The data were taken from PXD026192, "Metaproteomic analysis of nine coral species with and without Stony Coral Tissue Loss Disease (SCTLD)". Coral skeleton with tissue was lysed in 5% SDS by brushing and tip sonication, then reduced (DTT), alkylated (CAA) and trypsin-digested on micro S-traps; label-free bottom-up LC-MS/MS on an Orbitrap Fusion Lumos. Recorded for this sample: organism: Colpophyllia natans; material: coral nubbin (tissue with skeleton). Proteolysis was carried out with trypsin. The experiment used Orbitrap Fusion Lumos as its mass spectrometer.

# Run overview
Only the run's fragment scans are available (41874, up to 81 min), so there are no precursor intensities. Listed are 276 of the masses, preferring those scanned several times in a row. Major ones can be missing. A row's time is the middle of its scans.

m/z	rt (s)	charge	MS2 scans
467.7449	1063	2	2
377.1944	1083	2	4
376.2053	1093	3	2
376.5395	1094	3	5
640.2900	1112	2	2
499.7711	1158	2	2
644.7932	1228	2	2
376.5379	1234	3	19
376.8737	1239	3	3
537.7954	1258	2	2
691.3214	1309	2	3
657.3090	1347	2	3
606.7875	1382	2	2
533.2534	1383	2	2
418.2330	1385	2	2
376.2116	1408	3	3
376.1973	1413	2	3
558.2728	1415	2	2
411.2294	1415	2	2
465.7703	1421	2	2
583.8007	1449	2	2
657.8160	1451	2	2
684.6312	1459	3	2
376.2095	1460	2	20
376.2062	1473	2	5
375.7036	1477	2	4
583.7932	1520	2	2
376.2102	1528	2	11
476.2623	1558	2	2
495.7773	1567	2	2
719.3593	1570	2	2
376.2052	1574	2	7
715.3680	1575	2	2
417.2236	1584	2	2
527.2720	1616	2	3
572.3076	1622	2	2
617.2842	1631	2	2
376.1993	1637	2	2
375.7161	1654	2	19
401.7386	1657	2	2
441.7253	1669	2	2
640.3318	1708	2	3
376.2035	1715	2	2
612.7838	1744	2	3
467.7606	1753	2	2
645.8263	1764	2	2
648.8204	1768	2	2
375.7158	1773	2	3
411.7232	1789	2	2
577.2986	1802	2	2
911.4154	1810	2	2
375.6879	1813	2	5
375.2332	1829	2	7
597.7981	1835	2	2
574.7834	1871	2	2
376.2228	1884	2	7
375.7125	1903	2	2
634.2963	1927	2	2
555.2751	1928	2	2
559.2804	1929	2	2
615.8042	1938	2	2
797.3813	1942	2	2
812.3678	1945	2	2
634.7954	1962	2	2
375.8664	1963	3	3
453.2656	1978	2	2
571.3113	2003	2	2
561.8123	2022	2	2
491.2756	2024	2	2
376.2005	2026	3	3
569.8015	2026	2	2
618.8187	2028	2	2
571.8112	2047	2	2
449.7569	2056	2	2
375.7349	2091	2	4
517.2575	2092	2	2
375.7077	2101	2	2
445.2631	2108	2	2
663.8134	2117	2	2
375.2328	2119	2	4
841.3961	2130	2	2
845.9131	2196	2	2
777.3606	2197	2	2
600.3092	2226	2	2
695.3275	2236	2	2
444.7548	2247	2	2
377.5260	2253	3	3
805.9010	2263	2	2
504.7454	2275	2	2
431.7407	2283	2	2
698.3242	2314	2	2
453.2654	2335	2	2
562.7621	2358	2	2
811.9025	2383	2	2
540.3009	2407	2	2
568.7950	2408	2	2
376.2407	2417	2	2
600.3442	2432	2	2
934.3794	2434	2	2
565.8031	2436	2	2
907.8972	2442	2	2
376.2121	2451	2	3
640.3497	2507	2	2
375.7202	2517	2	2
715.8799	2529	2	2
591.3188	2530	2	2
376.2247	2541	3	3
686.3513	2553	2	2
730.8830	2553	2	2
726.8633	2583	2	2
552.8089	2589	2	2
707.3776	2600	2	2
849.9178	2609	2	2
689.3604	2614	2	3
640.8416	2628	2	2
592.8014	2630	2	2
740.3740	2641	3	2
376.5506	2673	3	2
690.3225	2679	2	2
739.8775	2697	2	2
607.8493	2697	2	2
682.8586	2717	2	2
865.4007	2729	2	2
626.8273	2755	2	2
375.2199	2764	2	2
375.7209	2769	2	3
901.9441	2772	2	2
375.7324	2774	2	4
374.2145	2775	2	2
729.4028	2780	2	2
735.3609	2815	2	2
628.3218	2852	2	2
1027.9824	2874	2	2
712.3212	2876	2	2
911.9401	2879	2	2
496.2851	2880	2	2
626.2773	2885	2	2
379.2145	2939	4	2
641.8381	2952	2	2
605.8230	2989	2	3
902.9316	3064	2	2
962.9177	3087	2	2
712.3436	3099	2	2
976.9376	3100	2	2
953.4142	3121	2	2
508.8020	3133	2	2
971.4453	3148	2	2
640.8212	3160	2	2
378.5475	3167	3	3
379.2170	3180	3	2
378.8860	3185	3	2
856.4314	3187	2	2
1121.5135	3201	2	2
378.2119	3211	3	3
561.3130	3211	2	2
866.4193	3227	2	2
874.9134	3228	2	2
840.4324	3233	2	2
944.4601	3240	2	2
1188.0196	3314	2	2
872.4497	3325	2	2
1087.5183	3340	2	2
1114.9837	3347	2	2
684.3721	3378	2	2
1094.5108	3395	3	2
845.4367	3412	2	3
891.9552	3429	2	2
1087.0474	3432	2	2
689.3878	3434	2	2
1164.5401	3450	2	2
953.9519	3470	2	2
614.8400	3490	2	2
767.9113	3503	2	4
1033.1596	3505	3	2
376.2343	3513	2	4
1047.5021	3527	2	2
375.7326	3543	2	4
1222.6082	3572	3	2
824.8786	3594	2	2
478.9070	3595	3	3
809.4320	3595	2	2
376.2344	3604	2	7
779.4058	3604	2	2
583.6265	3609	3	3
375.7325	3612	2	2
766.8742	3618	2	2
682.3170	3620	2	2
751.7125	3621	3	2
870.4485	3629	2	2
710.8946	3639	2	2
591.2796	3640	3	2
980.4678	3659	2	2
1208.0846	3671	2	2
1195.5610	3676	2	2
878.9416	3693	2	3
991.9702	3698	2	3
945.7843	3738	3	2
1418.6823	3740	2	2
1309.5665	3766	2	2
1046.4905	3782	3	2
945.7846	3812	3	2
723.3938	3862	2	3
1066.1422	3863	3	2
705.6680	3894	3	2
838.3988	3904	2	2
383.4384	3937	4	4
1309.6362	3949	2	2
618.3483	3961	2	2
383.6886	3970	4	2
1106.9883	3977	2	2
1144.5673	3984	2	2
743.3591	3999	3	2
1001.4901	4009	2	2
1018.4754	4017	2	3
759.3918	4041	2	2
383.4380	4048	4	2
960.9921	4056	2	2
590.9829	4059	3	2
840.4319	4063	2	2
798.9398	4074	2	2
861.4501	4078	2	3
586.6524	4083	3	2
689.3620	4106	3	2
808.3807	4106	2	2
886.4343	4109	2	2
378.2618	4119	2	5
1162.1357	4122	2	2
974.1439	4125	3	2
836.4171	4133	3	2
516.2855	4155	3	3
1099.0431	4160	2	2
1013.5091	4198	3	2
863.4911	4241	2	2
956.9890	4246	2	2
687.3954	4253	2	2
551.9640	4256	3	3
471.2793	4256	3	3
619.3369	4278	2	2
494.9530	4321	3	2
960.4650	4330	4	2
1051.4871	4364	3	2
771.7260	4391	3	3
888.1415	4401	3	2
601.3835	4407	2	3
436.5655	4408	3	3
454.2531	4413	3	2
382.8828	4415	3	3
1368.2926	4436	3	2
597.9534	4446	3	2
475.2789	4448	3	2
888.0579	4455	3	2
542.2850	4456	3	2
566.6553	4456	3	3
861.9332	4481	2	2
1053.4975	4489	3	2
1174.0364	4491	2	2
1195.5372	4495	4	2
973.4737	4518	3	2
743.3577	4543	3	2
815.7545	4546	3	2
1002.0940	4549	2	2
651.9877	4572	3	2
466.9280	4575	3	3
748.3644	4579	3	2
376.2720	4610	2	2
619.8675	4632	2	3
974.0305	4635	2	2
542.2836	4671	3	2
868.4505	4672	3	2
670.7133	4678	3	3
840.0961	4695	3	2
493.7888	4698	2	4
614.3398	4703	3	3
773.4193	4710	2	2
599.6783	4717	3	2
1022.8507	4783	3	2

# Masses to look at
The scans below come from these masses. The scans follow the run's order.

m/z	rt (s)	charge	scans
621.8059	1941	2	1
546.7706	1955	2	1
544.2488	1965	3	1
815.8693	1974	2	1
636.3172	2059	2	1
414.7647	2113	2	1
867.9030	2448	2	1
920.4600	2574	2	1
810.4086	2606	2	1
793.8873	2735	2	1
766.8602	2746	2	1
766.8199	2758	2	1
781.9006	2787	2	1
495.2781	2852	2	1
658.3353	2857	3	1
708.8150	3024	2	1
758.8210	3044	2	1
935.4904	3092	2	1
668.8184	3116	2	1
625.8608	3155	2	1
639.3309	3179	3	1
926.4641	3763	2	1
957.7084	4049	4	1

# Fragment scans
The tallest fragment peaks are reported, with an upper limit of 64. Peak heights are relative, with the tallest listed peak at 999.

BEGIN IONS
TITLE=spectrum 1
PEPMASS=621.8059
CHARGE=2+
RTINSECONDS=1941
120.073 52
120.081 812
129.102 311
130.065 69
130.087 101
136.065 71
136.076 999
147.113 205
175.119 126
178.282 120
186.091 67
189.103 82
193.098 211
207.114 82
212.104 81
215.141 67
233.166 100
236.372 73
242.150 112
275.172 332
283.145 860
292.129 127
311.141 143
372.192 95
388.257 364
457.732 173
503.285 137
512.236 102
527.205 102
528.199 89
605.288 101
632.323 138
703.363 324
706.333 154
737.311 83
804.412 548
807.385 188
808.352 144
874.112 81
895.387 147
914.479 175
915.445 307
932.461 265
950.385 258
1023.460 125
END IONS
Fragment ions:
imm. F: 120.081
y1-H2O: 129.102
y1-NH3: 130.087
imm. Y: 136.076
y1: 147.113
IGA internal: 242.150
y3: 275.172
a2: 283.145
YQ internal: 292.129
b2: 311.141
y4: 388.257
y9-H2O^2: 457.732
y5: 503.285
y6: 632.323
y7: 703.363
y8: 804.412
y9-NH3: 915.445
y9: 932.461
Putative peptide: FYQTAEDIGAK
Match probability: 0.99

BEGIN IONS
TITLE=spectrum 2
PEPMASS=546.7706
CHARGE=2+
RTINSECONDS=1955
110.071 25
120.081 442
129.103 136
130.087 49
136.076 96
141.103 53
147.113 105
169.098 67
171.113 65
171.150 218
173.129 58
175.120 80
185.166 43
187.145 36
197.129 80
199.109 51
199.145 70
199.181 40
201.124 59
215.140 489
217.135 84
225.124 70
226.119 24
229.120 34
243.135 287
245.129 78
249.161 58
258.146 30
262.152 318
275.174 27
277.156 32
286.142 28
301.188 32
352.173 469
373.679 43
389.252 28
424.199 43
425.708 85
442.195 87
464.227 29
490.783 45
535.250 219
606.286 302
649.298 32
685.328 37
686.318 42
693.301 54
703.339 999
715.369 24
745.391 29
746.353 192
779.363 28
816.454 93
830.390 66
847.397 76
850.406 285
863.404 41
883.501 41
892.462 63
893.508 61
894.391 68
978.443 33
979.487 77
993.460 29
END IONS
Fragment ions:
imm. F: 120.081
PA-CO internal: 141.103
PA internal: 169.098
y1: 175.120
a2: 215.140
FP-CO internal: 217.135
b2-H2O: 225.124
PAG internal: 226.119
b2: 243.135
FP internal: 245.129
y2: 262.152
y7^2: 352.173
y8^2: 425.708
PAGTD internal: 442.195
y5: 535.250
y6: 606.286
y7-H2O: 685.328
y7-NH3: 686.318
y7: 703.339
y8: 850.406
Putative peptide: EIFPAGTDSR
Match probability: 0.99

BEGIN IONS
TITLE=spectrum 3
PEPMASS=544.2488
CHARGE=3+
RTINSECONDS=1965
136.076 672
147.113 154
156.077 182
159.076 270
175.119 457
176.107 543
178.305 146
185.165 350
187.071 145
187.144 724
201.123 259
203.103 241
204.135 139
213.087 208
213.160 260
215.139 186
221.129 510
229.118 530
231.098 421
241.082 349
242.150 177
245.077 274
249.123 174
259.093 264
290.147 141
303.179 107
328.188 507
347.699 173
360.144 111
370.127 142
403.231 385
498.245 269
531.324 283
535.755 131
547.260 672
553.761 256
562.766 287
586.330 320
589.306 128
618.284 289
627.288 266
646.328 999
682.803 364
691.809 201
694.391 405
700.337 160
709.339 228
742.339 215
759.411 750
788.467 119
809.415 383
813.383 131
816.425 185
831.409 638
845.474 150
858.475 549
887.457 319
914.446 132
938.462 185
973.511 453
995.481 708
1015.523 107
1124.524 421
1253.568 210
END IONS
Fragment ions:
imm. Y: 136.076
y1: 175.119
a2: 221.129
b2: 249.123
y2: 290.147
y5^2: 347.699
y3: 403.231
y8^2: 498.245
y4: 531.324
y9-H2O^2: 553.761
y9^2: 562.766
y10-H2O^2: 618.284
y10^2: 627.288
y11-H2O^2: 682.803
y11^2: 691.809
y5: 694.391
y12^2: 742.339
y6: 809.415
y7: 938.462
y8: 995.481
y9: 1124.524
y10: 1253.568
Putative peptide: FTEEEGEDYKLDR
Match probability: 0.99

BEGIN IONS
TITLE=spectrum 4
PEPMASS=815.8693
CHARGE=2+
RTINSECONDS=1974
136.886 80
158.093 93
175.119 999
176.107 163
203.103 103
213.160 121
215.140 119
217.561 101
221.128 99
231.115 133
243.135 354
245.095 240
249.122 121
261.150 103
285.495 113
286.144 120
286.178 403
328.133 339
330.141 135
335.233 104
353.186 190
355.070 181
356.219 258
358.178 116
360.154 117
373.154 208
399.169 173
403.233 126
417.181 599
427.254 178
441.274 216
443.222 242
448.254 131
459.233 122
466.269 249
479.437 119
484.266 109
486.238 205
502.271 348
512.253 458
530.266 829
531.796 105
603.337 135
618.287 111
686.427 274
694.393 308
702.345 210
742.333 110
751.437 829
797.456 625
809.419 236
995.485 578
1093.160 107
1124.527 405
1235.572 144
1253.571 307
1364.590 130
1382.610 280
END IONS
Same neutral mass as scan 3, at another charge and at about the same time. The peaks in common include scan 3's y1, y3, y5, y6, y8, y9, y10 and y12^2.
Fragment ions:
y1-NH3: 158.093
y1: 175.119
a2: 221.128
b2-H2O: 231.115
b2: 249.122
b3-H2O: 360.154
y3: 403.233
y10-H2O^2: 618.287
y5: 694.393
y12^2: 742.333
y6: 809.419
y8: 995.485
y9: 1124.527
y10-H2O: 1235.572
y10: 1253.571
y11-H2O: 1364.590
y11: 1382.610
Putative peptide: FTEEEGEDYKLDR
Match probability: 0.99

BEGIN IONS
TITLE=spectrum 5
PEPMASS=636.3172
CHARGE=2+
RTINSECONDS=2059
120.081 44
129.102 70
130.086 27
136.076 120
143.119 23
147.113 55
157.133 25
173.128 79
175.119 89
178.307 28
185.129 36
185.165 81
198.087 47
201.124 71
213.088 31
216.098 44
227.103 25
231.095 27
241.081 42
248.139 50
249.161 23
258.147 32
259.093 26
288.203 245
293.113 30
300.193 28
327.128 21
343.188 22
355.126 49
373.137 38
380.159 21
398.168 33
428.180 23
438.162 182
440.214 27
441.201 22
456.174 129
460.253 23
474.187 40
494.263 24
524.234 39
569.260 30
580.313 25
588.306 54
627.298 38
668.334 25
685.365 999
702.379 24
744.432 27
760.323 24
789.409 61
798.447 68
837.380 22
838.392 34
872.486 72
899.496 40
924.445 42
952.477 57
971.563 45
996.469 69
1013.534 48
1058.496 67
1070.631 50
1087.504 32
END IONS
Fragment ions:
y1: 175.119
NT-H2O internal: 198.087
NT internal: 216.098
a2: 231.095
b2-H2O: 241.081
b2: 259.093
y2: 288.203
y7^2: 343.188
b3-H2O: 355.126
b3: 373.137
PGAGD internal: 398.168
b4-H2O: 456.174
y4: 460.253
b4: 474.187
b5-H2O: 569.260
y6: 588.306
y7-NH3: 668.334
y7: 685.365
y8: 798.447
y9: 899.496
y10: 1013.534
Putative peptide: ED[Methyl]NTLPGAGDIR
Match probability: 0.55
Alternative assignments: E[Methyl]DNTLPGAGDIR (0.35)
Positional isomers that this scan does not fully resolve.

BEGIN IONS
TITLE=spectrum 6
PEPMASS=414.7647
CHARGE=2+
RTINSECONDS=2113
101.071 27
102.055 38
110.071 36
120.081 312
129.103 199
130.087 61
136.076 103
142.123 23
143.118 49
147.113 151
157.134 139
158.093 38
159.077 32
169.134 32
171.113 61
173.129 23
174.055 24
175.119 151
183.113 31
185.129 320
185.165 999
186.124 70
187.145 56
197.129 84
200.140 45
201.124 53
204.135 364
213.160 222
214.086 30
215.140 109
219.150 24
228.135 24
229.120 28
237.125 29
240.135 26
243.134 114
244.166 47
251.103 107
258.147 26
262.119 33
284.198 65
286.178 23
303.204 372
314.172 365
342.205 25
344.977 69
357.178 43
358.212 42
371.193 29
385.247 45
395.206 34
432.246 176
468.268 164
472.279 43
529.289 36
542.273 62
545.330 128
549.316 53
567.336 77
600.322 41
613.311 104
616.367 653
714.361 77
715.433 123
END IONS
Fragment ions:
imm. E: 102.055
y1-H2O: 129.103
y1-NH3: 130.087
VA-CO internal: 143.118
y1: 147.113
AL-CO internal: 157.134
VA internal: 171.113
AL internal: 185.129
a2: 185.165
y2-H2O: 186.124
EV-CO internal: 201.124
y2: 204.135
b2: 213.160
LE-CO internal: 215.140
EV internal: 229.120
LE internal: 243.134
b3: 284.198
y3-NH3: 286.178
y3: 303.204
ALE internal: 314.172
LEV internal: 342.205
y4: 432.246
y5: 545.330
y6: 616.367
y7: 715.433
Putative peptide: LVALEVGK
Match probability: 0.99

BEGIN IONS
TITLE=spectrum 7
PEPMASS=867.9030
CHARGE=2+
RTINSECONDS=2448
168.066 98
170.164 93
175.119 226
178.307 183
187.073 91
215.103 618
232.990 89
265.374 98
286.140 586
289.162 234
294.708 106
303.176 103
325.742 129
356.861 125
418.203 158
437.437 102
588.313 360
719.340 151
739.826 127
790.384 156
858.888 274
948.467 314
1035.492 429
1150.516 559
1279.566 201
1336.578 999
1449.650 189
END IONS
Fragment ions:
y1: 175.119
DA internal: 187.073
b2: 215.103
b3: 286.140
y2: 289.162
y5: 588.313
y6: 719.340
y7: 790.384
precursor-H2O^2: 858.888
y9: 948.467
y10: 1035.492
y11: 1150.516
y12: 1279.566
y13: 1336.578
y14: 1449.650
Putative peptide: VDALGEDSGTAMGVE[Methyl]NR
Match probability: 0.65

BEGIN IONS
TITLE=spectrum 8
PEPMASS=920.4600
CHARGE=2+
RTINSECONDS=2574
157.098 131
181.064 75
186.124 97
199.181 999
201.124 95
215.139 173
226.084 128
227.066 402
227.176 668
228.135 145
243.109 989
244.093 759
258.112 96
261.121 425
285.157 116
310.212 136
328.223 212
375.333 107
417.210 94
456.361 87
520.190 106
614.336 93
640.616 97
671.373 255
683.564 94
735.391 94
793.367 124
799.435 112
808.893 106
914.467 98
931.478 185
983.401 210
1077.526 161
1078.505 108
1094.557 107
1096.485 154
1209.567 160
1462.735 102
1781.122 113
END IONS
Fragment ions:
GV internal: 157.098
GK internal: 186.124
a2: 199.181
LT internal: 215.139
b2: 227.176
VQ internal: 228.135
y2-H2O: 243.109
y2-NH3: 244.093
y2: 261.121
GVQ internal: 285.157
b3-H2O: 310.212
b3: 328.223
y4: 417.210
y9-NH3: 914.467
y9: 931.478
b11: 1209.567
Putative peptide: LLTSSEDYGKDLTGVQN
Match probability: 0.90

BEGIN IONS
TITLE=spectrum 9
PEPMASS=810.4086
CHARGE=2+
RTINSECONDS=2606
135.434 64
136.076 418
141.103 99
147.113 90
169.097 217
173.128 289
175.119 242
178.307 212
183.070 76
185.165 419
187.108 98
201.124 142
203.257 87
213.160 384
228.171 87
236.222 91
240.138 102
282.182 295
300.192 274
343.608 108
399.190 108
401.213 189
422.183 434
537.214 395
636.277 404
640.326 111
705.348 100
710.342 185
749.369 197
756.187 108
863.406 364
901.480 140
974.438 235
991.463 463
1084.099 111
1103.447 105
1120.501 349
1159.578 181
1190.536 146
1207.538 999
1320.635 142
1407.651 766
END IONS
Fragment ions:
VS-H2O internal: 169.097
SL-CO internal: 173.128
y1: 175.119
a2: 185.165
VS internal: 187.108
SL internal: 201.124
b2: 213.160
b3-H2O: 282.182
b3: 300.192
y3: 422.183
y4: 537.214
y5: 636.277
y6: 749.369
y7: 863.406
y8-NH3: 974.438
y8: 991.463
y9: 1120.501
y10: 1207.538
y11: 1320.635
y12: 1407.651
Putative peptide: LVSLSEQNLVDC[Carbamidomethyl]SR
Match probability: 0.99

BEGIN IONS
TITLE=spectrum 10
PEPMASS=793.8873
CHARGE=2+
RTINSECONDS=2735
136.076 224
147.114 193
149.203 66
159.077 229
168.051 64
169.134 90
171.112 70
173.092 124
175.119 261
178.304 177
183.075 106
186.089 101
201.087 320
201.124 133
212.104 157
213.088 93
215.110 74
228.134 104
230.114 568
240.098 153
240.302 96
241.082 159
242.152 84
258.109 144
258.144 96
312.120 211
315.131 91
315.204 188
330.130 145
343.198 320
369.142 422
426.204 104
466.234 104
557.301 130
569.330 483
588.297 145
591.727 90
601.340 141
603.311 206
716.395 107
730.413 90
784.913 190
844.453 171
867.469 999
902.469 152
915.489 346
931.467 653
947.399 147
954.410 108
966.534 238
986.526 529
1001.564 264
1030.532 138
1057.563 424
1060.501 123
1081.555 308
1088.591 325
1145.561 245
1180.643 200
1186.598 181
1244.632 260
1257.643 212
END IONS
Fragment ions:
a2: 173.092
y1: 175.119
b2-H2O: 183.075
b2: 201.087
b3-H2O: 312.120
b3: 330.130
y5: 603.311
y6: 716.395
y7: 844.453
y8: 915.489
y9: 986.526
y10: 1057.563
y11: 1186.598
y12: 1257.643
Putative peptide: EAEAEAAAQIAELDR
Match probability: 0.99

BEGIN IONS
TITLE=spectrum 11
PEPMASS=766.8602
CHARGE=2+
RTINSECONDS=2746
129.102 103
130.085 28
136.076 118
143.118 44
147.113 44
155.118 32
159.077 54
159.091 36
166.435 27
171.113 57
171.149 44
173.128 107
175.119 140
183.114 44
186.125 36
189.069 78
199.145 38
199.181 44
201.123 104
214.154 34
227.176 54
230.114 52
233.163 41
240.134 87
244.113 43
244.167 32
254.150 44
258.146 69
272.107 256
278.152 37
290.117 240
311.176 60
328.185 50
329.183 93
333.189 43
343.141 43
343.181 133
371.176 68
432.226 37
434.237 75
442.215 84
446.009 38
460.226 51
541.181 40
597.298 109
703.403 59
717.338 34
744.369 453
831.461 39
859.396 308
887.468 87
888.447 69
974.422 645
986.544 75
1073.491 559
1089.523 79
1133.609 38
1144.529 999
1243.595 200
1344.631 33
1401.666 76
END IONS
Fragment ions:
imm. Y: 136.076
VA-CO internal: 143.118
GT internal: 159.077
VA internal: 171.113
TV-CO internal: 173.128
y1: 175.119
TV-H2O internal: 183.114
b2: 189.069
TV internal: 201.123
GTV-H2O internal: 240.134
GTV internal: 258.146
b3-H2O: 272.107
b3: 290.117
GTVA internal: 329.183
y3: 333.189
b4-H2O: 371.176
a5: 432.226
y4: 434.237
b5-H2O: 442.215
b5: 460.226
y5: 597.298
y6: 744.369
y7: 859.396
y8: 974.422
y9: 1073.491
y10: 1144.529
y11: 1243.595
y13: 1401.666
Putative peptide: MGTVAVDDFYTGTR
Match probability: 0.99

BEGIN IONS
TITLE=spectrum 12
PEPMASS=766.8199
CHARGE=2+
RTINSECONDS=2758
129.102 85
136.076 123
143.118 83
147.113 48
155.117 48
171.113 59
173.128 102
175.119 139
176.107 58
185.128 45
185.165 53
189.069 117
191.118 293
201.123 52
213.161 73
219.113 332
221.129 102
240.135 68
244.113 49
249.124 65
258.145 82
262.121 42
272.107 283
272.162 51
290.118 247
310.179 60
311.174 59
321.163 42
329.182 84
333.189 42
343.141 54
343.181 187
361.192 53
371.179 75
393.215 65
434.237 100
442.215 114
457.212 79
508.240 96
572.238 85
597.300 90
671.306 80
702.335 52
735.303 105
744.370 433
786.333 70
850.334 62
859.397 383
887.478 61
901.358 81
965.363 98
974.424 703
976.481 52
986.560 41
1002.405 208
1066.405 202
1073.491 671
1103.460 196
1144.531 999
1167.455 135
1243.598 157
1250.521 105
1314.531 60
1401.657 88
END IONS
Fragment ions:
y1-H2O: 129.102
imm. Y: 136.076
y1: 147.113
a2: 191.118
b2: 219.113
y2: 310.179
y3-CH4SO: 393.215
y3: 457.212
y4-CH4SO: 508.240
y4: 572.238
y5-CH4SO: 671.306
y5: 735.303
y6-CH4SO: 786.333
y6: 850.334
y7-CH4SO: 901.358
y7: 965.363
y8-CH4SO: 1002.405
y8: 1066.405
y9-CH4SO: 1103.460
y9: 1167.455
y10-CH4SO: 1250.521
y10: 1314.531
Putative peptide: FAFTTDDYDM[Oxidation]YK
Match probability: 0.99

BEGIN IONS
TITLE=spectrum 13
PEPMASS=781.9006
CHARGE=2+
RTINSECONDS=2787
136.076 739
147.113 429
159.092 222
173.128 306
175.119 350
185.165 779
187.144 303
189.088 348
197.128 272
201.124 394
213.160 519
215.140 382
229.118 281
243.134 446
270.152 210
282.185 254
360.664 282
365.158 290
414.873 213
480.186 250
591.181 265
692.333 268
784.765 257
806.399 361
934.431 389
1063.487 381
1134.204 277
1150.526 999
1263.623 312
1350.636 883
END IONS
Compared with scan 9, this peptide measures about 57.02 Da lighter. Recurring here: scan 9's b2 and y1. Shifted by that mass: scan 9's y3 to 365.158, y4 to 480.186, y8 to 934.431, y9 to 1063.487, y10 to 1150.526.
Fragment ions:
SL-CO internal: 173.128
y1: 175.119
a2: 185.165
SL internal: 201.124
b2: 213.160
b3-H2O: 282.185
y3: 365.158
y4: 480.186
y6: 692.333
y8: 934.431
y9: 1063.487
y10: 1150.526
y11: 1263.623
y12: 1350.636
Putative peptide: LVSLSEQNLVDCSR
Match probability: 0.99

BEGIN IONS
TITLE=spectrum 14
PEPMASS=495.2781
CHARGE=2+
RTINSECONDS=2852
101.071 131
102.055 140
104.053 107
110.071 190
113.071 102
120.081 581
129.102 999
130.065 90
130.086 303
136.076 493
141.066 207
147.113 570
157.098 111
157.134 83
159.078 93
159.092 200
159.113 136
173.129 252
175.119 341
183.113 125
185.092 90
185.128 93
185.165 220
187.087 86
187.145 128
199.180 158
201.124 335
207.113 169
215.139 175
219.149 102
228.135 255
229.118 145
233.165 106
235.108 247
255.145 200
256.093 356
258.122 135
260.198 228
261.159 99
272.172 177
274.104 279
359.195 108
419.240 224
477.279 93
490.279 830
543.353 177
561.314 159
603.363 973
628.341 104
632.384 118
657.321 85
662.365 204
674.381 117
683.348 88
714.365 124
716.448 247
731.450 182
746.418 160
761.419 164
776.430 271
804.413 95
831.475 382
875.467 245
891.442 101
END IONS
Fragment ions:
imm. F: 120.081
b2-H2O: 141.066
b2: 159.078
y1: 175.119
y2-NH3: 255.145
b3-H2O: 256.093
y2: 272.172
b3: 274.104
y3: 419.240
y4: 490.279
y5: 603.363
y6: 716.448
y7: 831.475
Putative peptide: GTDILAFPR
Match probability: 0.99

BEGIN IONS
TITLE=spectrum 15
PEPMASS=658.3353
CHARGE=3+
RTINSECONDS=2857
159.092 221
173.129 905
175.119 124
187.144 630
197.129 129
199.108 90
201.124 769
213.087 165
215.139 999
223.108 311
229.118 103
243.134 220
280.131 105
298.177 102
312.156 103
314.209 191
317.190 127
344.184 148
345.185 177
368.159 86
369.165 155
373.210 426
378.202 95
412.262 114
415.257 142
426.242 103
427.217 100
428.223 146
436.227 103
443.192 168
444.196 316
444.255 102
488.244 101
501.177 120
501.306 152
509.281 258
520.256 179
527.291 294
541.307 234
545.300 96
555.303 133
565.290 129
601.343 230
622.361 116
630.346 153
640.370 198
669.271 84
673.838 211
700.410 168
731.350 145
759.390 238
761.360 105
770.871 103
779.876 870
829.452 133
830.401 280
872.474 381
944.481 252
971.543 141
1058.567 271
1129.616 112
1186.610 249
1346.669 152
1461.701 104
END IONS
Fragment ions:
a2: 173.129
LT-CO internal: 187.144
LT-H2O internal: 197.129
TP internal: 199.108
b2: 201.124
PD internal: 213.087
LT internal: 215.139
LE internal: 243.134
b3: 314.209
y3: 373.210
b4: 415.257
LTPD internal: 427.217
y7-NH3^2: 428.223
PDC[Carbamidomethyl]GA internal: 501.177
y4: 501.306
y5: 630.346
y12^2: 673.838
y13^2: 731.350
y6: 759.390
y14-H2O^2: 770.871
y14^2: 779.876
y15^2: 830.401
y7: 872.474
y8: 971.543
y9: 1058.567
y10: 1129.616
y12: 1346.669
y13: 1461.701
Putative peptide: SLLTPDC[Carbamidomethyl]GASVLEEKPEK
Match probability: 0.99

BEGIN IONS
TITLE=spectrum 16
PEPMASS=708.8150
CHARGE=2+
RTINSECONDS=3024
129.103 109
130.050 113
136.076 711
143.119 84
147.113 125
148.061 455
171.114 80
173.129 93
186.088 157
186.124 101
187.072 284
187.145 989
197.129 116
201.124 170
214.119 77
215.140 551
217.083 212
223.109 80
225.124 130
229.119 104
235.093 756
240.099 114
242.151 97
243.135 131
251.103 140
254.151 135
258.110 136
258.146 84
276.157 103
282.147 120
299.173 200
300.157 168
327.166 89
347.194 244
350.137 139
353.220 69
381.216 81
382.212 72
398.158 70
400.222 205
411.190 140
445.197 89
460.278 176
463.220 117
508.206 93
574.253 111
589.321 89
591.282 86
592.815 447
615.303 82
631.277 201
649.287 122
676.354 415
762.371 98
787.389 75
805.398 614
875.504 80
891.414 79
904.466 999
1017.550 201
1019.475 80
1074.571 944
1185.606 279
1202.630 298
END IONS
Fragment ions:
y1-H2O: 130.050
imm. Y: 136.076
y1: 148.061
a2: 215.140
y2-H2O: 217.083
b2-H2O: 225.124
y2: 235.093
b2: 243.135
b3-H2O: 282.147
b3: 300.157
GEY internal: 350.137
y3: 398.158
b4-H2O: 411.190
LGEY internal: 463.220
y4-H2O: 508.206
b5-H2O: 574.253
b6-H2O: 631.277
b6: 649.287
b7: 762.371
b8: 891.414
b9: 1019.475
Putative peptide: ELGEYGLEQYSE
Match probability: 0.99

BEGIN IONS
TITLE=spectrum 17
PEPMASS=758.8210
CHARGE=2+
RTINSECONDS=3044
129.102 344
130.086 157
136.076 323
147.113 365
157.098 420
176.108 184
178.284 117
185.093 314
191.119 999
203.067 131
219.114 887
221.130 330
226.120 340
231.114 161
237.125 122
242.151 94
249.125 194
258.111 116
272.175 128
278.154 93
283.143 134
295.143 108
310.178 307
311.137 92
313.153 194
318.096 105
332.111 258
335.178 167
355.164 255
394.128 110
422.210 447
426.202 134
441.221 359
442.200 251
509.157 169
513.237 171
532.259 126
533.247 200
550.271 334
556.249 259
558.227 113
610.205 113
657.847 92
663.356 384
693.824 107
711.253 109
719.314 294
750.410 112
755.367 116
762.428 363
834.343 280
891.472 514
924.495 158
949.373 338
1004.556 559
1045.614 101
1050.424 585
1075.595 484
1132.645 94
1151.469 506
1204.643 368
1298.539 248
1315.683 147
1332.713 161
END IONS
Against scan 12, this peptide measures about 16.00 Da lighter. The peaks in common include scan 12's b2, y1 and y2. Moved by the same mass: scan 12's y3 to 441.221, y4 to 556.249, y5 to 719.314, y6 to 834.343, y7 to 949.373.
Fragment ions:
y1-H2O: 129.102
y1-NH3: 130.086
imm. Y: 136.076
y1: 147.113
a2: 191.119
b2: 219.114
y2: 310.178
TDD internal: 332.111
DDY internal: 394.128
y3: 441.221
DDYD internal: 509.157
b5-H2O: 550.271
y4: 556.249
y5: 719.314
y6: 834.343
y7: 949.373
y8: 1050.424
y9: 1151.469
y10: 1298.539
Putative peptide: FAFTTDDYDMYK
Match probability: 0.99

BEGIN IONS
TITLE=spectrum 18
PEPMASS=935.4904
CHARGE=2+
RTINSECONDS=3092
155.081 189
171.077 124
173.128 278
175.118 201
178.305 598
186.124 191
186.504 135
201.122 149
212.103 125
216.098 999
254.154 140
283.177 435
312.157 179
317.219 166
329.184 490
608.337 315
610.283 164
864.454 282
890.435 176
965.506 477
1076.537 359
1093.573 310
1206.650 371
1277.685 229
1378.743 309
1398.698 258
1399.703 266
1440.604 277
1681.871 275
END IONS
Fragment ions:
b2: 216.098
b3-NH3: 312.157
y3: 317.219
b3: 329.184
y5: 608.337
y8: 864.454
y9: 965.506
y10-NH3: 1076.537
y10: 1093.573
y11: 1206.650
y12: 1277.685
y13: 1378.743
Putative peptide: TNLYTAIQTNAAYQGLK
Match probability: 0.99

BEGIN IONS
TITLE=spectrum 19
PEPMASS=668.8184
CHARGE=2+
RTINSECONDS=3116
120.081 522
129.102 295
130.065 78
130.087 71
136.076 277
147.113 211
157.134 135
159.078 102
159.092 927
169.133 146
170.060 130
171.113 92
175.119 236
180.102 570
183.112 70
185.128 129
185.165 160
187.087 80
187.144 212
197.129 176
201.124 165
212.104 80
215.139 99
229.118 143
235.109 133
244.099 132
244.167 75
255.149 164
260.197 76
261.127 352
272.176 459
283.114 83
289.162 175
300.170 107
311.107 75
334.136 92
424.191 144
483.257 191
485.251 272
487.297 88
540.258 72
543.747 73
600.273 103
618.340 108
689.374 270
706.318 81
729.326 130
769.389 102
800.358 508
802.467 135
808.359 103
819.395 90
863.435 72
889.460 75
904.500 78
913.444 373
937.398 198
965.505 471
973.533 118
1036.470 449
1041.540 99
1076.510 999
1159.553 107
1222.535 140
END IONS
Fragment ions:
imm. F: 120.081
imm. Y: 136.076
y1: 175.119
b2-CH4SO: 197.129
b2: 261.127
b3: 424.191
y3: 485.251
y4: 600.273
y5: 729.326
y6: 800.358
y7: 913.444
y8: 1076.510
Putative peptide: IM[Oxidation]YLAEDYFR
Match probability: 0.99

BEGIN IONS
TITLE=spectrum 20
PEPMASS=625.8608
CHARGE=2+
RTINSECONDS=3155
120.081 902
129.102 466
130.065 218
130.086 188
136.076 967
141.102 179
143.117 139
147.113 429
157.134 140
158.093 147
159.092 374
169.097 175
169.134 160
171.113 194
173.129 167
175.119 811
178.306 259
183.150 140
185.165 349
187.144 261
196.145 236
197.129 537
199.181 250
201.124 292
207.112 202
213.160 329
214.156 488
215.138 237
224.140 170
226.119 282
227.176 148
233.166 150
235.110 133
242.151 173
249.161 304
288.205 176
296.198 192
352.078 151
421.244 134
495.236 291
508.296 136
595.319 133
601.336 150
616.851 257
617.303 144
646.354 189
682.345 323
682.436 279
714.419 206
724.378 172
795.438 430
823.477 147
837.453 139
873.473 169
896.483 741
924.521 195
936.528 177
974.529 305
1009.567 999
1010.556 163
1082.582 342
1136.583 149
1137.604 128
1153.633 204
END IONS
Fragment ions:
imm. Y: 136.076
y1-NH3: 158.093
y1: 175.119
a2: 214.156
b2-H2O: 224.140
b2: 242.151
y5: 595.319
precursor-H2O^2: 616.851
y6: 682.345
y7: 795.438
y8: 896.483
y9: 1009.567
Putative peptide: QILTLSSLGYR
Match probability: 0.99

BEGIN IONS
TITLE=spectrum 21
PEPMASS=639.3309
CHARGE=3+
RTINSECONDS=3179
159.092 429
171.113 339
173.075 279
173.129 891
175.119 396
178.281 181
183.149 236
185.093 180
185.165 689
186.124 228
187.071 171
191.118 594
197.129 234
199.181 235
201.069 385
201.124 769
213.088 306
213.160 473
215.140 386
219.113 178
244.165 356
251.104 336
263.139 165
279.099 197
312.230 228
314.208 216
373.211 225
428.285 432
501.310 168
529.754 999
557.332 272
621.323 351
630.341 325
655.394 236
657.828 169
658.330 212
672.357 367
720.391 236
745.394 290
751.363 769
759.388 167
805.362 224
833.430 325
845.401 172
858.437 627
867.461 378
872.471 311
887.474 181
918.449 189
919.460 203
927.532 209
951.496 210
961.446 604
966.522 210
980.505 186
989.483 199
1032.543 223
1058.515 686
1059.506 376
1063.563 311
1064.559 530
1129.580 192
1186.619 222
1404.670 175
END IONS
Compared with scan 15, this peptide measures about 57.01 Da lighter. The peaks in common include scan 15's b2, b3, y3, y4, y5, y6 and y7. Moved by the same mass, divided by the ion's charge: that scan's y13 to 1404.670, y14^2 to 751.363.
Fragment ions:
a2: 173.129
b2: 201.124
b3: 314.208
y3: 373.211
y4: 501.310
y5: 630.341
y14^2: 751.363
y6: 759.388
y16^2: 858.437
y7: 872.471
y11: 1186.619
y13: 1404.670
Putative peptide: SLLTPDCGASVLEEKPEK
Match probability: 0.99

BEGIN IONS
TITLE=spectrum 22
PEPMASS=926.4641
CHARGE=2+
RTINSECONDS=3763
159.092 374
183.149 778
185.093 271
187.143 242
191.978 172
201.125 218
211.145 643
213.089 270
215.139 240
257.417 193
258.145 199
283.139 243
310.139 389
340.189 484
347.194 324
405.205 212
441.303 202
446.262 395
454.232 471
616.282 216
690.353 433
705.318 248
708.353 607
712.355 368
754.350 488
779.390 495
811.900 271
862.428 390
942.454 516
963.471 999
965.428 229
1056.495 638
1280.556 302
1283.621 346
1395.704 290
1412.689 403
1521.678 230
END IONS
Fragment ions: no ion series assigned
Putative peptide: no confident match

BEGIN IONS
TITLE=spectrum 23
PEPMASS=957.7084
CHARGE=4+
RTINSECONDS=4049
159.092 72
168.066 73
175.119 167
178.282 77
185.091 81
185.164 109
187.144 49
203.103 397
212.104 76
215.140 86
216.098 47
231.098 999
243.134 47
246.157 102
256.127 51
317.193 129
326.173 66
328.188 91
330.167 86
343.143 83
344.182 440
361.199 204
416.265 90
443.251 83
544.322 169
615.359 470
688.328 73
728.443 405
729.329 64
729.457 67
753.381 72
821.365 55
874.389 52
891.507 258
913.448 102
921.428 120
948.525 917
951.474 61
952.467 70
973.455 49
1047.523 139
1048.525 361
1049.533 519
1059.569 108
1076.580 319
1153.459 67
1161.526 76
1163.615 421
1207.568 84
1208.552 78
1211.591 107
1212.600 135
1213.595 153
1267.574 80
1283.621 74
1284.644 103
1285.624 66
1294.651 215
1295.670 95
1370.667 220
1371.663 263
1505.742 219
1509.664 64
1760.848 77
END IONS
Fragment ions: no ion series assigned
Putative peptide: no reliable match

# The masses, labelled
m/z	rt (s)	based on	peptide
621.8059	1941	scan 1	FYQTAEDIGAK
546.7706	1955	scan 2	EIFPAGTDSR
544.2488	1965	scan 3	FTEEEGEDYKLDR
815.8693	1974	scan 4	FTEEEGEDYKLDR
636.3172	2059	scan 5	ED[Methyl]NTLPGAGDIR (site uncertain)
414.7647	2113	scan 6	LVALEVGK
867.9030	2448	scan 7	VDALGEDSGTAMGVE[Methyl]NR (uncertain)
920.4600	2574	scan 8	LLTSSEDYGKDLTGVQN
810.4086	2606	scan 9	LVSLSEQNLVDC[Carbamidomethyl]SR
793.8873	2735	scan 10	EAEAEAAAQIAELDR
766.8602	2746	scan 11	MGTVAVDDFYTGTR
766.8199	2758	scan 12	FAFTTDDYDM[Oxidation]YK
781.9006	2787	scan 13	LVSLSEQNLVDCSR
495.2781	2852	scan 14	GTDILAFPR
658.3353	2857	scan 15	SLLTPDC[Carbamidomethyl]GASVLEEKPEK
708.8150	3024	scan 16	ELGEYGLEQYSE
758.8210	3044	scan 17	FAFTTDDYDMYK
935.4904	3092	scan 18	TNLYTAIQTNAAYQGLK
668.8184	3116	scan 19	IM[Oxidation]YLAEDYFR
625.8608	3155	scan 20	QILTLSSLGYR
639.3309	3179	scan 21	SLLTPDCGASVLEEKPEK
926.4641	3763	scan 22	unassigned
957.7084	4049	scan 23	unassigned